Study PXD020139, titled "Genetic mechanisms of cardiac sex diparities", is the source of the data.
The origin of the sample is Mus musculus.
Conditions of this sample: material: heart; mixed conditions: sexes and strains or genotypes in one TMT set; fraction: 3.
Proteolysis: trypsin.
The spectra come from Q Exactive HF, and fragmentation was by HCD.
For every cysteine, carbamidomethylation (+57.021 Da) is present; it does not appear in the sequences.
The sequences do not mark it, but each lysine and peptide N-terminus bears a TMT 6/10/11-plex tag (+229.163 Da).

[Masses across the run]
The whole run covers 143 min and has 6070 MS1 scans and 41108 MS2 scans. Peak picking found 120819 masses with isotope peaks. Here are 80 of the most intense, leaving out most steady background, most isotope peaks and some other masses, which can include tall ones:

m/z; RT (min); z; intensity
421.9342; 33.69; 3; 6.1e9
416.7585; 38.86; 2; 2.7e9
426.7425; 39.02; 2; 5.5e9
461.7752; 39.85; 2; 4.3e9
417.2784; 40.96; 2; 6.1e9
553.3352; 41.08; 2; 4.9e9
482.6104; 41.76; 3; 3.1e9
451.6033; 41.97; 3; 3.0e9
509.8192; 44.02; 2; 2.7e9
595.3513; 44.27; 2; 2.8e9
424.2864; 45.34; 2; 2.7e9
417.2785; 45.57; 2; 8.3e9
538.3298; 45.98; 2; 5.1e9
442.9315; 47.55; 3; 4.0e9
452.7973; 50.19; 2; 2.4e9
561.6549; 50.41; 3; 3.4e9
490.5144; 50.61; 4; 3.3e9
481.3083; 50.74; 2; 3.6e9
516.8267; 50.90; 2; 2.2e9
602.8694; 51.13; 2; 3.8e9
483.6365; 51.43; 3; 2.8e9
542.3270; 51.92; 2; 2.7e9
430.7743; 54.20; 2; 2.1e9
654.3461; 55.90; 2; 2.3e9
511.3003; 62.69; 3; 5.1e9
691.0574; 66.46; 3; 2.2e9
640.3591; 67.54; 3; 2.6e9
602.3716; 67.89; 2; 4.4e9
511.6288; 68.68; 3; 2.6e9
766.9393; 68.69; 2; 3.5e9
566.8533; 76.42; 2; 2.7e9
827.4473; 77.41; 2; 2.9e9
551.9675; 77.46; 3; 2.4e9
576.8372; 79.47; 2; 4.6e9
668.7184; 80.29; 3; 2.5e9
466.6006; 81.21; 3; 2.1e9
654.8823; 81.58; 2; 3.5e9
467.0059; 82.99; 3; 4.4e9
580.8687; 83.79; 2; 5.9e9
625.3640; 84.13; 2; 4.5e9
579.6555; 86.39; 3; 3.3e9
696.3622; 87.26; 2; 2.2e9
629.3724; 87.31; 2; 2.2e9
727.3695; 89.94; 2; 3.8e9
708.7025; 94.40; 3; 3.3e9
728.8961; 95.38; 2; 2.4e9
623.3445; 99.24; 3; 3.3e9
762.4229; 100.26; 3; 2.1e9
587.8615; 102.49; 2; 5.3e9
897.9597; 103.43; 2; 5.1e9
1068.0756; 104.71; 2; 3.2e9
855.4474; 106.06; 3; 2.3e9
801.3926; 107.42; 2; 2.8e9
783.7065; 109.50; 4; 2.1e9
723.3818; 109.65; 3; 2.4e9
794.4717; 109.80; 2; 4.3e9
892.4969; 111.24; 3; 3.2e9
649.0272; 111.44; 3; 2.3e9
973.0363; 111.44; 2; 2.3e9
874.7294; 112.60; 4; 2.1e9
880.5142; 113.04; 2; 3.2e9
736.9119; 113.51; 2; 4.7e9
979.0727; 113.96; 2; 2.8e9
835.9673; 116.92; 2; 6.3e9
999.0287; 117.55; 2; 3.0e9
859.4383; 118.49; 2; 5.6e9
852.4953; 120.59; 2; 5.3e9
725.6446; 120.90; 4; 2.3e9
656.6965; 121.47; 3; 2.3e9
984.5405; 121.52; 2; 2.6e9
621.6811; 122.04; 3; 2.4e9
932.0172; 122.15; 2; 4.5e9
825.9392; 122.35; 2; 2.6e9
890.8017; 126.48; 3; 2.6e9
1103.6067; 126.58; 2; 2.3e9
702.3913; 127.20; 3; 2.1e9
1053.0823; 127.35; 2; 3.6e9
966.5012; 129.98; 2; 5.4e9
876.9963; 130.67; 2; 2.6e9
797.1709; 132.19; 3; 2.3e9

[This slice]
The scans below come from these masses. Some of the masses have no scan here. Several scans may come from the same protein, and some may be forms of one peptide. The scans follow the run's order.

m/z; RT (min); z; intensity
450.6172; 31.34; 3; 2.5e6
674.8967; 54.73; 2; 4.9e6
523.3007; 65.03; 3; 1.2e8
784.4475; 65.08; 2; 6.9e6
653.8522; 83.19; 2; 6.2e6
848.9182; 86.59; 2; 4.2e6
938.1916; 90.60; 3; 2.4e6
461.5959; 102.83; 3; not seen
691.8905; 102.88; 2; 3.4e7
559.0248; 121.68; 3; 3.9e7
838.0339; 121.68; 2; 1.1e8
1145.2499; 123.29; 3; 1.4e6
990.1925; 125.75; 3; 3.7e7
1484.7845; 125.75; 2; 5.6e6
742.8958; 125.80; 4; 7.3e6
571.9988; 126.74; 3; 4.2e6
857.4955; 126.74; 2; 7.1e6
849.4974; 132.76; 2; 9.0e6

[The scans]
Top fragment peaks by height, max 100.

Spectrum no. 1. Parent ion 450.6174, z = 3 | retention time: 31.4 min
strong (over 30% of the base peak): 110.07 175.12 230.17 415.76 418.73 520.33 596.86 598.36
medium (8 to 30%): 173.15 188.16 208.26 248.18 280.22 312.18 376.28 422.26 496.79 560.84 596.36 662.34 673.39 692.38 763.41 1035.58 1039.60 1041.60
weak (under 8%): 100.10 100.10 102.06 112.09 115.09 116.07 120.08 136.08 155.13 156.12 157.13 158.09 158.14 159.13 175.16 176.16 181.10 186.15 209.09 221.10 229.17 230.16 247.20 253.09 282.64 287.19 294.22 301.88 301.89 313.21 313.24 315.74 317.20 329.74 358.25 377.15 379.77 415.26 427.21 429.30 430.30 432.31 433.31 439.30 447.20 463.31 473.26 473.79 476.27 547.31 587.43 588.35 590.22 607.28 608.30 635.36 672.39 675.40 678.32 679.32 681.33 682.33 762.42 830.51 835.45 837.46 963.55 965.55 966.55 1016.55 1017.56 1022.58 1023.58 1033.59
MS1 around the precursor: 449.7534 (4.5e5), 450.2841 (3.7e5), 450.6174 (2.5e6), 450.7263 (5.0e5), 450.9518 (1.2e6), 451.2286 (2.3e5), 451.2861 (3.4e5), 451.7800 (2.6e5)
Top candidate: KAGDGSK - very high
From: F-actin-capping protein subunit beta (Capzb, P47757)
Fragment annotation: 230.17 = tag ion, 520.33 = y3, 415.76 = b4++, 376.28 = y1, 763.41 = y6, 692.38 = y5, 294.22 = b1++, 358.25 = b3++, 463.31 = y2, 830.51 = b4, 635.36 = y4, 587.43 = b1, 329.74 = b2++

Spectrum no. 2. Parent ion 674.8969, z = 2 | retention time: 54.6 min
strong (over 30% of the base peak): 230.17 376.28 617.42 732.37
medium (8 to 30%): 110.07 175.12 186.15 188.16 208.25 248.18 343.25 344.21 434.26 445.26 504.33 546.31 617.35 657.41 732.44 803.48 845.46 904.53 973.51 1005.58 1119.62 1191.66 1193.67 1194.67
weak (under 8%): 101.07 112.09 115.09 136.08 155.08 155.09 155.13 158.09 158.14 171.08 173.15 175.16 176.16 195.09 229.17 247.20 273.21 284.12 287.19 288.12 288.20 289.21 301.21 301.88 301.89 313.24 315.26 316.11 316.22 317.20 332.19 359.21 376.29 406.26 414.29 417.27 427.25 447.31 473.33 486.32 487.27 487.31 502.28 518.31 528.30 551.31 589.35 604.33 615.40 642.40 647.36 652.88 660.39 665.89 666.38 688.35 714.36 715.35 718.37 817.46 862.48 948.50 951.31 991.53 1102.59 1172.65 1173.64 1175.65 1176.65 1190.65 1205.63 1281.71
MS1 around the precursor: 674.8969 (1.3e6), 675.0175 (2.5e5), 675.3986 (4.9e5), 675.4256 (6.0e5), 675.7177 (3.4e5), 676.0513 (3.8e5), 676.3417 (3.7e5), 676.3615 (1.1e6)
Top candidate: NTTADLQK - very high
From: Hepatoma-derived growth factor-related protein 3 (Hdgfl3, Q9JMG7)
Fragment annotation: 230.17 = tag ion, 732.37 = b5, 617.42 = y3, 376.28 = y1, 344.21 = b1, 504.33 = y2, 845.46 = b6, 445.26 = b2, 546.31 = b3, 732.44 = y4, 803.48 = y5, 973.51 = b7, 1005.58 = y7, 904.53 = y6, 617.35 = b4, 417.27 = a2, 316.22 = a1, 666.38 = precursor-NH3++, 665.89 = precursor-H2O++, 715.35 = b5-NH3, 101.07 = immonium Q, 518.31 = a3, 487.31 = y2-NH3, 528.30 = b3-H2O, 714.36 = b5-H2O, 817.46 = a6, 589.35 = a4, 427.25 = b2-H2O, 288.12 = internal TAD, 486.32 = y2-H2O

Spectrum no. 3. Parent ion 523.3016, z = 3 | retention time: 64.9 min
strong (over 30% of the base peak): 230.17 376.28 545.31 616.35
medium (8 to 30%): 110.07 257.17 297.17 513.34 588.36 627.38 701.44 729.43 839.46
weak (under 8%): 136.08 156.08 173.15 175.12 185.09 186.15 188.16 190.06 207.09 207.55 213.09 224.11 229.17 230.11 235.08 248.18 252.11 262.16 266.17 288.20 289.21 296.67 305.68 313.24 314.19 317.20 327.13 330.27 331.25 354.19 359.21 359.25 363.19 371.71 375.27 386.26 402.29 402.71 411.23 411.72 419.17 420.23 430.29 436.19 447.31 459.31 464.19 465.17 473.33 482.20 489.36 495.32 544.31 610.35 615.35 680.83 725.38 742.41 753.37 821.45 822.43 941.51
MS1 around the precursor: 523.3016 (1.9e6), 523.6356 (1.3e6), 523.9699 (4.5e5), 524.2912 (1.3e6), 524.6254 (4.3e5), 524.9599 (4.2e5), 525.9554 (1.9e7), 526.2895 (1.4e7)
Top candidate: SLDAIPDNHK - very high
From: F-actin-capping protein subunit beta (Capzb, P47757)
Fragment annotation: 545.31 = b3, 616.35 = b4, 376.28 = y1, 230.17 = tag ion, 110.07 = immonium H, 513.34 = y2, 729.43 = b5, 257.17 = y2++, 839.46 = y5, 627.38 = y3, 588.36 = a4, 701.44 = a5, 213.09 = internal PD, 430.29 = b2, 420.23 = y5++, 317.20 = b1, 742.41 = y4, 314.19 = y3++, 305.68 = y3-NH3++, 363.19 = y4-NH3++, 411.72 = y5-NH3++, 327.13 = internal PDN, 822.43 = y5-NH3, 185.09 = internal PD-CO, 371.71 = y4++, 610.35 = y3-NH3, 725.38 = y4-NH3, 252.11 = internal NH, 402.29 = a2, 464.19 = internal PDNH, 289.21 = a1, 941.51 = b7, 359.25 = y1-NH3, 224.11 = internal NH-CO, 821.45 = y5-H2O, 411.23 = y5-H2O++, 495.32 = y2-H2O

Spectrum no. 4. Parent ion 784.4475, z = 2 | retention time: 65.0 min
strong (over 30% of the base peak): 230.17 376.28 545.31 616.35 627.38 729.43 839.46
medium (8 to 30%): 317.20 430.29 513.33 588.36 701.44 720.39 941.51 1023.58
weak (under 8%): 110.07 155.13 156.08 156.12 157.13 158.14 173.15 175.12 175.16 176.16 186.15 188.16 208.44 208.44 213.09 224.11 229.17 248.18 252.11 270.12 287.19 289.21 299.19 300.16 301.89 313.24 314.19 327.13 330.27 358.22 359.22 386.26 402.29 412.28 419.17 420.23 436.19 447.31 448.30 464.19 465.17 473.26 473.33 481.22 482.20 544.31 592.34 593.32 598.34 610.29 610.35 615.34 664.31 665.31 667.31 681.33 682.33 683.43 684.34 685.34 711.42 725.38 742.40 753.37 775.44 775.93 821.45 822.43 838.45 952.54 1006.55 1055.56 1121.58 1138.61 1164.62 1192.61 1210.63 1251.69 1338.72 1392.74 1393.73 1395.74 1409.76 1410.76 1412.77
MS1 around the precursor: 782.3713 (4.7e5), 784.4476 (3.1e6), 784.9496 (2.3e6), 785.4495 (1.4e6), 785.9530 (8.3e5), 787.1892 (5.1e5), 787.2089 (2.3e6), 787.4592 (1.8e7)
Same neutral mass as scan 3, at another charge and at about the same time. The peaks in common include scan 3's b5, b7, y1, y2, y3, y4, y5 and y5++.
Top candidate: SLDAIPDNHK - very high
From: F-actin-capping protein subunit beta (Capzb, P47757)
Fragment annotation: 545.31 = b3, 616.35 = b4, 839.46 = y5, 230.17 = tag ion, 729.43 = b5, 376.28 = y1, 627.38 = y3, 513.33 = y2, 701.44 = a5, 317.20 = b1, 941.51 = b7, 1023.58 = y7, 430.29 = b2, 588.36 = a4, 110.07 = immonium H, 289.21 = a1, 822.43 = y5-NH3, 952.54 = y6, 402.29 = a2, 610.35 = y3-NH3, 464.19 = internal PDNH, 1055.56 = b8, 821.45 = y5-H2O, 742.40 = y4, 775.93 = precursor-NH3++, 420.23 = y5++, 1138.61 = y8, 327.13 = internal PDN, 1192.61 = b9, 775.44 = precursor-H2O++, 1251.69 = y9, 252.11 = internal NH, 300.16 = internal LDA, 711.42 = b5-H2O, 1006.55 = y7-NH3, 598.34 = b4-H2O, 1164.62 = a9, 725.38 = y4-NH3, 412.28 = b2-H2O, 1121.58 = y8-NH3, 213.09 = internal PD, 224.11 = internal NH-CO

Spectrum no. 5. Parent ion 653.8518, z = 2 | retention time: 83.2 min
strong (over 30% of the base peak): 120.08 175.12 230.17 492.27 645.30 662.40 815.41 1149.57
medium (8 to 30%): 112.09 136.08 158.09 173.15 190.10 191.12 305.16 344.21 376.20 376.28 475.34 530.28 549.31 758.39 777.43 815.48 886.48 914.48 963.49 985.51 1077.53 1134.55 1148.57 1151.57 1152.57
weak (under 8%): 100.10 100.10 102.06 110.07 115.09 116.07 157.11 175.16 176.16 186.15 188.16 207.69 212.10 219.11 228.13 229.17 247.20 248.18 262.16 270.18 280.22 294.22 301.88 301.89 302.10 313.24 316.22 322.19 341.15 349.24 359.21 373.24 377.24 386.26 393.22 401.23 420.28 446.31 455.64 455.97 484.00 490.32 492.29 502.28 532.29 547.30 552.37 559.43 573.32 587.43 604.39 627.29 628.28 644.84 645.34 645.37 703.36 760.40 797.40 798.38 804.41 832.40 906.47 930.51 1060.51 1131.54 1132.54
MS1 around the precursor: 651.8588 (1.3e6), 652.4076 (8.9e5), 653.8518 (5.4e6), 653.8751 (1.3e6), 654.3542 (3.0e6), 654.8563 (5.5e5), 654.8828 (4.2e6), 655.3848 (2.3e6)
Top candidate: NGEDLGVAFR - very high
From: Heterogeneous nuclear ribonucleoprotein U-like protein 2 (Hnrnpul2, Q00PI9)
Fragment annotation: 230.17 = tag ion, 662.40 = y6, 815.41 = b6, 645.30 = b4, 175.12 = y1, 120.08 = immonium F, 914.48 = b7, 305.16 = y2-NH3, 158.09 = y1-NH3, 985.51 = b8, 344.21 = b1, 886.48 = a7, 530.28 = b3, 758.39 = b5, 777.43 = y7, 191.12 = internal AF-CO, 376.20 = y3-NH3, 963.49 = y9, 549.31 = y5, 112.09 = immonium R-NH3, 316.22 = a1, 322.19 = y2, 219.11 = internal AF, 645.34 = precursor-NH3++, 393.22 = y3, 502.28 = a3, 401.23 = b2, 270.18 = internal LGV, 228.13 = internal GVA, 798.38 = b6-NH3, 644.84 = precursor-H2O++, 302.10 = internal GED, 628.28 = b4-NH3, 627.29 = b4-H2O, 645.37 = y6-NH3, 102.06 = immonium E, 906.47 = y8, 157.11 = y1-H2O, 492.29 = y4, 797.40 = b6-H2O, 760.40 = y7-NH3, 532.29 = y5-NH3, 373.24 = a2

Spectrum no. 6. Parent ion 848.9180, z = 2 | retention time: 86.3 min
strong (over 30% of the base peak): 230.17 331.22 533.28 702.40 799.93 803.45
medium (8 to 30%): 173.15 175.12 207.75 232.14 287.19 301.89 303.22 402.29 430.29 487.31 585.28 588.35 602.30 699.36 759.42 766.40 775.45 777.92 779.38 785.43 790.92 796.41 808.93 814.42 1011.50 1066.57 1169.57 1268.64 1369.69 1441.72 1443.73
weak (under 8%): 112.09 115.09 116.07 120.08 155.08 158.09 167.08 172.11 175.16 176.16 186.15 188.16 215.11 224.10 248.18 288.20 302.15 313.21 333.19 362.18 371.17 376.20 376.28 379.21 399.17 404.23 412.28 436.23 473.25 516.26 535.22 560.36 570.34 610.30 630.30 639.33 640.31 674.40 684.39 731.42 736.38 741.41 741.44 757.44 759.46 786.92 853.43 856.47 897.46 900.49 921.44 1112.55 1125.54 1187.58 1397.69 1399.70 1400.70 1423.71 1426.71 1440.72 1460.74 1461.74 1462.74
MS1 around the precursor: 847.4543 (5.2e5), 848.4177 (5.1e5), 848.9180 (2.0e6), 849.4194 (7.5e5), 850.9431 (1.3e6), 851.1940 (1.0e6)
Top candidate: unassigned

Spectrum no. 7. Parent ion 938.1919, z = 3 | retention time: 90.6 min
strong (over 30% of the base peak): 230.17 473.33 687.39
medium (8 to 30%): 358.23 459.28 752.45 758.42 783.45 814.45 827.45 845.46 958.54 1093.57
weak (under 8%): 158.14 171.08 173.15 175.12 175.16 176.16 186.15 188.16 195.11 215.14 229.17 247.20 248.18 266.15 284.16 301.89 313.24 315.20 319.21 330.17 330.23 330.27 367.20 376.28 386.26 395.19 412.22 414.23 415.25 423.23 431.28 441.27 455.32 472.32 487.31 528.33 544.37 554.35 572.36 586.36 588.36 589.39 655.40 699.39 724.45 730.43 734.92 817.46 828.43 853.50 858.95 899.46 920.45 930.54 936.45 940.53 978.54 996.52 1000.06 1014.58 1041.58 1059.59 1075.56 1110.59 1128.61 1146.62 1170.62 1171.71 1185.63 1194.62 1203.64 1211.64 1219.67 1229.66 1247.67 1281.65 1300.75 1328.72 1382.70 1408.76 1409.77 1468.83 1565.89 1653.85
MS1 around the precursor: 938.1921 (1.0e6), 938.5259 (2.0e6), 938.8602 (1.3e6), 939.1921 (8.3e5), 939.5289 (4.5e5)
Top candidate: QTLDASLTSTPPAEKPEDPK - very high
From: Mitochondrial potassium channel ATP-binding subunit (Abcb8, Q9CXJ4)
Fragment annotation: 473.33 = y2, 230.17 = tag ion, 687.39 = b4, 845.46 = b6, 814.45 = y5, 358.23 = b1, 758.42 = b5, 783.45 = y10++, 459.28 = b2, 752.45 = internal PPAEK, 958.54 = b7, 827.45 = b6-H2O, 376.28 = y1, 1229.66 = b10-H2O, 572.36 = b3, 1059.59 = b8, 330.23 = a1, 699.39 = y4-H2O, 1128.61 = b9-H2O, 1247.67 = b10, 1146.62 = b9, 940.53 = b7-H2O, 1041.58 = b8-H2O, 1565.89 = y10, 1219.67 = a10, 1170.62 = b18++, 734.92 = y9++, 817.46 = a6, 586.36 = y6++, 395.19 = internal PPAE, 588.36 = y3, 431.28 = a2, 655.40 = internal PAEK, 1000.06 = b15++, 930.54 = a7, 828.43 = b6-NH3, 544.37 = a3, 215.14 = internal TL, 266.15 = internal PPA, 1468.83 = y9, 455.32 = y2-H2O, 487.31 = internal EK, 367.20 = internal TPPA, 441.27 = b2-H2O, 1171.71 = y6, 330.17 = internal TLD, 195.11 = internal PP, 554.35 = b3-H2O, 730.43 = a5, 1300.75 = y7

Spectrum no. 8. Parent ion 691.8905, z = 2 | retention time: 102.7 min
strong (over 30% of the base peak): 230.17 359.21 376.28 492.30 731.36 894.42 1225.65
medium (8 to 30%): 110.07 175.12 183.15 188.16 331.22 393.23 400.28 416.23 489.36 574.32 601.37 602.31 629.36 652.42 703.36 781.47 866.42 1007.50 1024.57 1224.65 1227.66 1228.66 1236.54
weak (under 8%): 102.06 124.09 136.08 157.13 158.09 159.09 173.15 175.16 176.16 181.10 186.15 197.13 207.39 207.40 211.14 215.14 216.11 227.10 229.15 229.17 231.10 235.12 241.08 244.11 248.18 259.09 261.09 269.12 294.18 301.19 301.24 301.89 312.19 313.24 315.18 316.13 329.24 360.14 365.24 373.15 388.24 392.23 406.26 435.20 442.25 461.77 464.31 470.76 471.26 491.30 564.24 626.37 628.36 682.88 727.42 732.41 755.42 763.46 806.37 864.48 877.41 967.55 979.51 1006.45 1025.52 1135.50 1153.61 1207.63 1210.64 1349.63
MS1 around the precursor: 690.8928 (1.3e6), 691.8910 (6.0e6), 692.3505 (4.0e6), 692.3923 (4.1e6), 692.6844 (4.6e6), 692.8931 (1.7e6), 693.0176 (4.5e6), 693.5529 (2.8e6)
Top candidate: EGWEYLK - very high
From: MICOS complex subunit MIC13 (Micos13, Q8R404)
Fragment annotation: 230.17 = tag ion, 731.36 = b4, 376.28 = y1, 894.42 = b5, 359.21 = b1, 652.42 = y3, 574.32 = a3, 331.22 = a1, 489.36 = y2, 416.23 = b2, 602.31 = b3, 1024.57 = y6, 781.47 = y4, 703.36 = a4, 1007.50 = b6, 866.42 = a5, 373.15 = internal GWE, 159.09 = immonium W, 967.55 = y5, 136.08 = immonium Y, 979.51 = a6, 763.46 = y4-H2O, 682.88 = precursor-H2O++, 388.24 = a2, 102.06 = immonium E
Apparently also in the isolation window: YVHPLTEEAIEEMER [z=3] - 175.12 = y1, 435.20 = y3, 492.30 = b2, 564.24 = y4, 629.36 = b3, 806.37 = y6, 877.41 = y7, 1006.45 = y8, 1135.50 = y9, 1236.54 = y10, 1349.63 = y11

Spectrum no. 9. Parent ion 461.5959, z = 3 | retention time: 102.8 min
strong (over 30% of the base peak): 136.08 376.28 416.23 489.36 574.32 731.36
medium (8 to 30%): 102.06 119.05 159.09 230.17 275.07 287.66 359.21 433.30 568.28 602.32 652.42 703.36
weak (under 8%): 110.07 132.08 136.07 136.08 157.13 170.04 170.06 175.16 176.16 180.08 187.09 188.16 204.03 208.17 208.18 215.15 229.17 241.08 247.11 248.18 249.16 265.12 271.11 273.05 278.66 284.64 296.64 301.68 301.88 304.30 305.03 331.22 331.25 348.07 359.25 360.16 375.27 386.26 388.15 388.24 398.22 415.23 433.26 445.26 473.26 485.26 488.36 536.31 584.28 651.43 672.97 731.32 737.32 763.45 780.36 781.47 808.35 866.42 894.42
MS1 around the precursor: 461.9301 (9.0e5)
The same neutral mass as scan 8, at another charge and at about the same time. The peaks in common include that scan's b2, b3, b4, b5, y1, y2, y3 and y4.
Top candidate: EGWEYLK - very high
From: MICOS complex subunit MIC13 (Micos13, Q8R404)
Fragment annotation: 136.08 = immonium Y, 376.28 = y1, 489.36 = y2, 731.36 = b4, 574.32 = a3, 416.23 = b2, 602.32 = b3, 230.17 = tag ion, 703.36 = a4, 652.42 = y3, 359.21 = b1, 102.06 = immonium E, 159.09 = immonium W, 866.42 = a5, 894.42 = b5, 331.22 = a1, 388.24 = a2, 359.25 = y1-NH3, 763.45 = y4-H2O, 781.47 = y4, 398.22 = b2-H2O

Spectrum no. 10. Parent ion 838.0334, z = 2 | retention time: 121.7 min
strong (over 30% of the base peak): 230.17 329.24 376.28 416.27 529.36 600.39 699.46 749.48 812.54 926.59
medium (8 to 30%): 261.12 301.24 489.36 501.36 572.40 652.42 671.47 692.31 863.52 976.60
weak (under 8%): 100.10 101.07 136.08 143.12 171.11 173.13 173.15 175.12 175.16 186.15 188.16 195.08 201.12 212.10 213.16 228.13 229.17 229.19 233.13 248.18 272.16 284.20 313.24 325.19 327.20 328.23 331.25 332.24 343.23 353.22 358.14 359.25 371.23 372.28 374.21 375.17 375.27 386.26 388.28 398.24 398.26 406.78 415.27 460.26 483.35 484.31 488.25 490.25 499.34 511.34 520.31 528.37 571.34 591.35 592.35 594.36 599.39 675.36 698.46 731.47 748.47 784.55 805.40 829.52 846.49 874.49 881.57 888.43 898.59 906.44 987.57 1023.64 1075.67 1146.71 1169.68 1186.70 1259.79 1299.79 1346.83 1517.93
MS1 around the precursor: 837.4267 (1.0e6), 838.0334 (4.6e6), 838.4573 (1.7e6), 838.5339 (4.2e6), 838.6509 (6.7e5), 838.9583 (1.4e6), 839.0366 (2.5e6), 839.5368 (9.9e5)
Top candidate: VSLAVLNPYIK - very high
From: ATP synthase peripheral stalk subunit OSCP, mitochondrial (Atp5po, Q9DB20)
Fragment annotation: 230.17 = tag ion, 600.39 = b4, 749.48 = y4, 699.46 = b5, 376.28 = y1, 529.36 = b3, 416.27 = b2, 329.24 = b1, 926.59 = b7, 812.54 = b6, 489.36 = y2, 301.24 = a1, 863.52 = y5, 501.36 = a3, 976.60 = y6, 671.47 = a5, 261.12 = internal PY, 572.40 = a4, 652.42 = y3, 272.16 = internal SLA, 233.13 = internal PY-CO, 511.34 = b3-H2O, 375.17 = internal NPY, 228.13 = internal LN, 1075.67 = y7, 371.23 = internal SLAV, 388.28 = a2, 898.59 = a7, 398.26 = b2-H2O, 1146.71 = y8, 136.08 = immonium Y, 846.49 = y5-NH3, 201.12 = internal SL, 1346.83 = y10, 784.55 = a6, 731.47 = y4-H2O, 374.21 = internal PYI, 488.25 = internal LNPY, 212.10 = internal NP, 327.20 = internal VLN, 1186.70 = b9, 829.52 = precursor-NH3++, 284.20 = internal LAV, 1023.64 = b8, 171.11 = internal AV, 359.25 = y1-NH3, 1169.68 = b9-NH3, 1299.79 = b10, 1259.79 = y9, 173.13 = internal SL-CO, 325.19 = internal LNP, 213.16 = internal VL, 398.24 = internal AVLN, 143.12 = internal AV-CO

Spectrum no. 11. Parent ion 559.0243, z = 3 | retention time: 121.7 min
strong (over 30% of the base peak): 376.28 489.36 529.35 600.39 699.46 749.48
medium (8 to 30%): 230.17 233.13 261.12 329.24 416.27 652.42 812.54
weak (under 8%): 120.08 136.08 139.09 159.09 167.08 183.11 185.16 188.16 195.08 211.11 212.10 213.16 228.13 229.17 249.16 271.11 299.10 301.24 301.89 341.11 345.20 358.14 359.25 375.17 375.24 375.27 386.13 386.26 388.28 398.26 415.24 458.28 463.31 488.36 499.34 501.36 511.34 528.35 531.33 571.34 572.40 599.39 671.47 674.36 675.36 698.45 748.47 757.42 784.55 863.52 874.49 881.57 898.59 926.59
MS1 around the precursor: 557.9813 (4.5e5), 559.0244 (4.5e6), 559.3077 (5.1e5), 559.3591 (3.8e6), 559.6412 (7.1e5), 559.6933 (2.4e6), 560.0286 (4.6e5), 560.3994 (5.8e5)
The same neutral mass as scan 10, in a different charge state and at about the same time. Recurring here: scan 10's b5, b6, b7, y1, y2, y3, y4 and y5.
Top candidate: VSLAVLNPYIK - very high
From: ATP synthase peripheral stalk subunit OSCP, mitochondrial (Atp5po, Q9DB20)
Fragment annotation: 600.39 = b4, 699.46 = b5, 489.36 = y2, 376.28 = y1, 749.48 = y4, 529.35 = b3, 652.42 = y3, 230.17 = tag ion, 233.13 = internal PY-CO, 812.54 = b6, 416.27 = b2, 329.24 = b1, 261.12 = internal PY, 671.47 = a5, 926.59 = b7, 572.40 = a4, 136.08 = immonium Y, 501.36 = a3, 228.13 = internal LN, 301.24 = a1, 511.34 = b3-H2O, 375.24 = y4++, 863.52 = y5, 375.17 = internal NPY, 784.55 = a6, 898.59 = a7, 185.16 = internal VL-CO, 388.28 = a2, 398.26 = b2-H2O, 359.25 = y1-NH3, 213.16 = internal VL, 212.10 = internal NP

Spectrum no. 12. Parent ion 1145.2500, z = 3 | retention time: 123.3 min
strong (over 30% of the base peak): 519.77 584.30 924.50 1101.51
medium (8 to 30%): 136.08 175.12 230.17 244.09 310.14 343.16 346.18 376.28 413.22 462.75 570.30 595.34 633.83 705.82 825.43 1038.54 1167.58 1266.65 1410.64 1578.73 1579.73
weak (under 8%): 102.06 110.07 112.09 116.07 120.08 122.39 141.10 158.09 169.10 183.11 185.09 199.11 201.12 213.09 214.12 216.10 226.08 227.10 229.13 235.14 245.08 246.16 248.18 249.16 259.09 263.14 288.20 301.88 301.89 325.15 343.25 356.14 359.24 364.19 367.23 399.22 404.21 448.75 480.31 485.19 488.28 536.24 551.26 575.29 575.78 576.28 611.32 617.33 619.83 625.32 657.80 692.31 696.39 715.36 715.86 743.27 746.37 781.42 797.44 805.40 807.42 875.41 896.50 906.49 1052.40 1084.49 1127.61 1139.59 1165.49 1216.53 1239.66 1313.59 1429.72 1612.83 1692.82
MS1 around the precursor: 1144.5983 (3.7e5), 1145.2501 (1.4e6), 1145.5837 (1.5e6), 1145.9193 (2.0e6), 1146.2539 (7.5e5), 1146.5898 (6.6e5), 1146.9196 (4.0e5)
Top candidate: HLDTEVNEVYISLLPAPPDPEEEEEIAR - very high
From: Heat shock protein beta-2 (Hspb2, Q99PR8)
Fragment annotation: 584.30 = b8++, 1101.51 = y9, 519.77 = b7++, 924.50 = b6, 825.43 = b5, 1167.58 = b8, 136.08 = immonium Y, 1579.73 = y14 isotope, 1578.73 = y14, 230.17 = tag ion, 1266.65 = b9, 705.82 = y12++, 633.83 = b9++, 175.12 = y1, 413.22 = b5++, 595.34 = b3, 462.75 = b6++, 244.09 = internal NE, 310.14 = internal PPD, 1410.64 = y12, 346.18 = internal YIS-H2O, 343.16 = internal EVN, 1038.54 = b7, 367.23 = b1, 488.28 = y4, 169.10 = internal PA, 226.08 = internal NE-H2O, 746.37 = y6, 875.41 = y7, 201.12 = internal IS, 617.33 = y5, 480.31 = b2, 359.24 = y3, 1429.72 = b10, 213.09 = internal PD, 227.10 = internal PE, 551.26 = y9++, 576.28 = b8-NH3++ isotope, 696.39 = b4, 575.29 = b8-H2O++, 743.27 = internal PEEEEE, 575.78 = b8-NH3++, 1313.59 = y11, 259.09 = internal EE, 1139.59 = a8, 141.10 = internal PA-CO, 356.14 = internal PEE, 102.06 = immonium E, 896.50 = a6, 110.07 = immonium H, 1216.53 = y10, 404.21 = b5-H2O++, 216.10 = internal NE-CO, 185.09 = internal PD-CO, 715.86 = b10++ isotope, 325.15 = internal EVN-H2O, 625.32 = b9-NH3++, 797.44 = a5, 214.12 = internal VN, 158.09 = y1-NH3, 1084.49 = y9-NH3, 364.19 = internal YIS, 235.14 = internal VY-CO, 485.19 = internal PEEE, 246.16 = y2, 715.36 = b10++, 183.11 = internal IS-H2O, 807.42 = b5-H2O, 906.49 = b6-H2O, 112.09 = immonium R-NH3, 199.11 = internal PE-CO, 536.24 = internal PPDPE, 229.13 = y2-NH3, 263.14 = internal VY

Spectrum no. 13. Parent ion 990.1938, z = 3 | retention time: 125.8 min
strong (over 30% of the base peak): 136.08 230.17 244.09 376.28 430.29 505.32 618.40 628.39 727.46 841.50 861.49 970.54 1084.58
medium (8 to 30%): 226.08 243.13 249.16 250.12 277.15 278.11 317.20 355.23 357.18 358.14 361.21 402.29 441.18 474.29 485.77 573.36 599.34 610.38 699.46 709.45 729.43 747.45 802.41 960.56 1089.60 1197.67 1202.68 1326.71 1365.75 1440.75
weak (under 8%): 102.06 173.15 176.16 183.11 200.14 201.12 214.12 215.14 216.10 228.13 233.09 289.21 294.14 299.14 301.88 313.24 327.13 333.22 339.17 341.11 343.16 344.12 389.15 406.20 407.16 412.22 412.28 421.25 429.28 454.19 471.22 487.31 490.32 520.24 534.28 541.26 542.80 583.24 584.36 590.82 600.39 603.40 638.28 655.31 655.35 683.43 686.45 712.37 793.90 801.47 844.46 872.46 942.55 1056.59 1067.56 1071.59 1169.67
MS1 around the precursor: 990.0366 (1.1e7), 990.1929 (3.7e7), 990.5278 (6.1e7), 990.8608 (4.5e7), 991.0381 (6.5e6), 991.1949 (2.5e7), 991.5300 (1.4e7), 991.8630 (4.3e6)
Top candidate: SIPTVNENLENYYLEVNELEK - very high
From: Lumican (Lum, P51885)
Fragment annotation: 430.29 = b2, 727.46 = b5, 376.28 = y1, 230.17 = tag ion, 628.39 = b4, 861.49 = y5, 505.32 = y2, 136.08 = immonium Y, 618.40 = y3, 244.09 = internal NE, 1084.58 = b8, 841.50 = b6, 970.54 = b7, 960.56 = y6, 317.20 = b1, 1089.60 = y7, 747.45 = y4, 402.29 = a2, 1202.68 = y8, 226.08 = internal NE-H2O, 243.13 = internal LE, 699.46 = a5, 610.38 = b4-H2O, 1197.67 = b9, 357.18 = internal ENL, 358.14 = internal NEN, 249.16 = internal YL-CO, 1326.71 = b10, 709.45 = b5-H2O, 278.11 = internal NY, 1365.75 = y9, 250.12 = internal NY-CO, 729.43 = y4-H2O, 1440.75 = b11, 441.18 = internal NYY, 277.15 = internal YL, 407.16 = internal ENY, 600.39 = y3-H2O, 214.12 = internal VN, 412.28 = b2-H2O, 102.06 = immonium E, 343.16 = internal VNE, 299.14 = internal YY-CO, 487.31 = y2-H2O, 844.46 = y5-NH3, 215.14 = internal LE-CO, 942.55 = y6-H2O, 655.31 = internal PTVNEN, 216.10 = internal NE-CO, 228.13 = internal NL, 1071.59 = y7-H2O, 327.13 = internal YY, 471.22 = internal NENL, 1067.56 = b8-NH3, 541.26 = internal PTVNE, 200.14 = internal NL-CO, 406.20 = internal YLE, 183.11 = internal TV-H2O, 412.22 = internal PTVN, 339.17 = internal ENL-H2O, 389.15 = internal ENY-H2O, 1169.67 = a9, 201.12 = internal TV, 1056.59 = a8, 289.21 = a1, 520.24 = internal LENY

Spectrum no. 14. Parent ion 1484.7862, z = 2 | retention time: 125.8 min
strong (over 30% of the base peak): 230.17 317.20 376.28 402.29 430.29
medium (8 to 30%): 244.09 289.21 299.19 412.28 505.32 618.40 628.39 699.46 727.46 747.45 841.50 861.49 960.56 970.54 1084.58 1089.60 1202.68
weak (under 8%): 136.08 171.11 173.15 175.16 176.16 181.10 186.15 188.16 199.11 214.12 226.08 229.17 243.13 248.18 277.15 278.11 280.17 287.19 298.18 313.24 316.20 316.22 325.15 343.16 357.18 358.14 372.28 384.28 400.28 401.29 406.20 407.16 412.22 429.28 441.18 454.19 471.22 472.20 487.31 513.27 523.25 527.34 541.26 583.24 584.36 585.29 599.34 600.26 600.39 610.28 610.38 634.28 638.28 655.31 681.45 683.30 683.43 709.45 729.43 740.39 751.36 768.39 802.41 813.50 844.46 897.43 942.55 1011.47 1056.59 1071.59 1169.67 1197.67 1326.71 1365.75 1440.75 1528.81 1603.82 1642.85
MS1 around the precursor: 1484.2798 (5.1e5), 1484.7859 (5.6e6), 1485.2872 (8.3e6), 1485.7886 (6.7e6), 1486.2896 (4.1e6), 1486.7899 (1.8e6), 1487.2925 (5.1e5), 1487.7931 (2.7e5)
Same neutral mass as scan 13, in a different charge state and at about the same time. The peaks in common include that scan's y2, y3, y4, y5, y6, y7, y8 and y9.
Top candidate: SIPTVNENLENYYLEVNELEK - very high
From: Lumican (Lum, P51885)
Fragment annotation: 317.20 = b1, 430.29 = b2, 230.17 = tag ion, 402.29 = a2, 376.28 = y1, 628.39 = b4, 861.49 = y5, 505.32 = y2, 618.40 = y3, 289.21 = a1, 960.56 = y6, 727.46 = b5, 1089.60 = y7, 412.28 = b2-H2O, 699.46 = a5, 1084.58 = b8, 747.45 = y4, 841.50 = b6, 1202.68 = y8, 970.54 = b7, 244.09 = internal NE, 600.39 = y3-H2O, 1365.75 = y9, 610.38 = b4-H2O, 541.26 = internal PTVNE, 655.31 = internal PTVNEN, 412.22 = internal PTVN, 136.08 = immonium Y, 181.10 = internal PT-H2O, 199.11 = internal PT, 357.18 = internal ENL, 729.43 = y4-H2O, 358.14 = internal NEN, 1197.67 = b9, 942.55 = y6-H2O, 709.45 = b5-H2O, 280.17 = internal PTV-H2O, 1440.75 = b11, 1326.71 = b10, 1071.59 = y7-H2O, 471.22 = internal NENL, 527.34 = b3, 343.16 = internal VNE, 487.31 = y2-H2O, 844.46 = y5-NH3, 441.18 = internal NYY, 243.13 = internal LE, 1528.81 = y10, 171.11 = internal PT-CO, 298.18 = internal PTV, 226.08 = internal NE-H2O, 214.12 = internal VN, 1642.85 = y11, 407.16 = internal ENY, 406.20 = internal YLE, 1056.59 = a8, 1169.67 = a9, 277.15 = internal YL, 1603.82 = b12, 813.50 = a6, 325.15 = internal VNE-H2O, 278.11 = internal NY, 472.20 = internal EVNE

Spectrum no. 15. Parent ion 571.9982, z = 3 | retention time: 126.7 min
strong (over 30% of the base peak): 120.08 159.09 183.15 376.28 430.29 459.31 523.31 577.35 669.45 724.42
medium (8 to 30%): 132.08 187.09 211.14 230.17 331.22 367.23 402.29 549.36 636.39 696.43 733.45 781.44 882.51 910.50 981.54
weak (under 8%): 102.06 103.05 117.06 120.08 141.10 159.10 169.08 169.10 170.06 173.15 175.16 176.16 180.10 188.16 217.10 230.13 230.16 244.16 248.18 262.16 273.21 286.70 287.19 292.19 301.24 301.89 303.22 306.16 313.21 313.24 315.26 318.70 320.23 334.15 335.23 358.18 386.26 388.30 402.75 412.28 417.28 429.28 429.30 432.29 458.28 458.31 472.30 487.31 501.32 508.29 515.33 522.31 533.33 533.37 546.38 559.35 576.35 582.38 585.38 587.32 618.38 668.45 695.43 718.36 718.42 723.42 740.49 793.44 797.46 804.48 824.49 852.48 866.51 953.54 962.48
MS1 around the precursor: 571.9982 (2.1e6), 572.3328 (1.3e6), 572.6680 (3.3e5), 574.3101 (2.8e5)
Top candidate: TVFFWAPIM[+15.9949]K - very high
From: Mitochondrial pyruvate carrier 2 (Mpc2, Q9D023)
Fragment annotation: 577.35 = b3, 724.42 = b4, 159.09 = immonium W, 459.31 = y2-CH4SO, 669.45 = y4-CH4SO, 183.15 = internal PI-CO, 430.29 = b2, 523.31 = y2, 120.08 = immonium F, 376.28 = y1, 696.43 = a4, 230.17 = tag ion, 331.22 = b1, 733.45 = y4, 367.23 = y4++, 910.50 = b5, 549.36 = a3, 211.14 = internal PI, 636.39 = y3, 882.51 = a5, 402.29 = a2, 981.54 = b6, 318.70 = y3++, 740.49 = y5-CH4SO, 303.22 = a1, 335.23 = y4-CH4SO++, 286.70 = y3-CH4SO++, 358.18 = internal PIM[+15.9949], 169.10 = internal AP, 412.28 = b2-H2O, 141.10 = internal AP-CO, 230.16 = y2-CH4SO++, 334.15 = internal FW, 262.16 = y2++, 306.16 = internal FW-CO, 402.75 = y5++, 953.54 = a6, 559.35 = b3-H2O, 804.48 = y5, 618.38 = y3-H2O

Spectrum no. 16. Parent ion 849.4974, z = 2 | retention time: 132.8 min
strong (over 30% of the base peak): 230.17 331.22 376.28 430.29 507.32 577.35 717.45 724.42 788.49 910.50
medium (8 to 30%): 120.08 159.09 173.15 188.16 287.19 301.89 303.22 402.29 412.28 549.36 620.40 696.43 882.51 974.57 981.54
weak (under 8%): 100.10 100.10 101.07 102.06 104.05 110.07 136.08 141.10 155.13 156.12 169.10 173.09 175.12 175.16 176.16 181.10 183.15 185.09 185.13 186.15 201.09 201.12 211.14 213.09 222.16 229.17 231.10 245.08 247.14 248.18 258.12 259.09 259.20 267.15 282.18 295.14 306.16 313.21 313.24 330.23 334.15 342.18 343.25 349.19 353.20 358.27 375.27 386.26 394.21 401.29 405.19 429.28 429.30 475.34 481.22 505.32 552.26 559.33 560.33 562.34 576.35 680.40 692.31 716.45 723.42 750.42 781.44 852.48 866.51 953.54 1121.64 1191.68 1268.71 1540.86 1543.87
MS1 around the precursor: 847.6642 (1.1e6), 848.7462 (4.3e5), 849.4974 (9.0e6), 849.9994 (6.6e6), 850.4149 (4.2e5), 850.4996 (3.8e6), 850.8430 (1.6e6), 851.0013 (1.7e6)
Relative to scan 15, this peptide measures about 15.99 Da lighter. Recurring here: scan 15's b1, b2, b3, b4, b5, b6 and y1. Moved by the same mass: that scan's y2 to 507.32, y3 to 620.40, y4 to 717.45, y5 to 788.49.
Top candidate: TVFFWAPIMK - very high
From: Mitochondrial pyruvate carrier 2 (Mpc2, Q9D023)
Fragment annotation: 717.45 = y4, 230.17 = tag ion, 577.35 = b3, 724.42 = b4, 430.29 = b2, 331.22 = b1, 376.28 = y1, 507.32 = y2, 788.49 = y5, 910.50 = b5, 981.54 = b6, 696.43 = a4, 402.29 = a2, 303.22 = a1, 882.51 = a5, 549.36 = a3, 974.57 = y6, 159.09 = immonium W, 120.08 = immonium F, 620.40 = y3, 412.28 = b2-H2O, 183.15 = internal PI-CO, 211.14 = internal PI, 1121.64 = y7, 1268.71 = y8, 258.12 = internal WA, 104.05 = immonium M, 481.22 = internal FFW, 247.14 = internal VF, 334.15 = internal FW, 552.26 = internal FFWA, 358.27 = y1-H2O, 295.14 = internal FF, 394.21 = internal VFF, 405.19 = internal FWA, 953.54 = a6, 169.10 = internal AP, 306.16 = internal FW-CO, 282.18 = internal API, 342.18 = internal PIM, 267.15 = internal FF-CO, 141.10 = internal AP-CO, 1191.68 = b8

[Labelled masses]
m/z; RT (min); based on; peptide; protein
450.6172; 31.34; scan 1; KAGDGSK; Capzb
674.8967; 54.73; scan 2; NTTADLQK; Hdgfl3
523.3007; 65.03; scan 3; SLDAIPDNHK; Capzb
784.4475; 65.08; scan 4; SLDAIPDNHK; Capzb
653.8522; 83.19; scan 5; NGEDLGVAFR; Hnrnpul2
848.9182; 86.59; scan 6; unlabelled; -
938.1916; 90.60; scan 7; QTLDASLTSTPPAEKPEDPK; Abcb8
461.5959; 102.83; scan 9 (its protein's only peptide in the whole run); EGWEYLK; Micos13 (rests on one peptide)
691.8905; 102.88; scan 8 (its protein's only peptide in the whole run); EGWEYLK; Micos13 (rests on one peptide)
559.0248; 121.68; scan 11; VSLAVLNPYIK; Atp5po
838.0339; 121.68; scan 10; VSLAVLNPYIK; Atp5po
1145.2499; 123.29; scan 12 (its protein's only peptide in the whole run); HLDTEVNEVYISLLPAPPDPEEEEEIAR; Hspb2 (rests on one peptide)
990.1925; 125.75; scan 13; SIPTVNENLENYYLEVNELEK; Lum
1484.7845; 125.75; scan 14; SIPTVNENLENYYLEVNELEK; Lum
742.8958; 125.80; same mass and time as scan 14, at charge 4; SIPTVNENLENYYLEVNELEK; Lum
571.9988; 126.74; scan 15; TVFFWAPIM[+15.9949]K; Mpc2
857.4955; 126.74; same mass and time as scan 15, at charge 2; TVFFWAPIM[+15.9949]K; Mpc2
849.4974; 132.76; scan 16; TVFFWAPIMK; Mpc2

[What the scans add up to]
- Scans 1, 3 and 4: 2 peptides of F-actin-capping protein subunit beta (Capzb, P47757). These scans cover residues 136-142 and 245-254 of its 277 residues.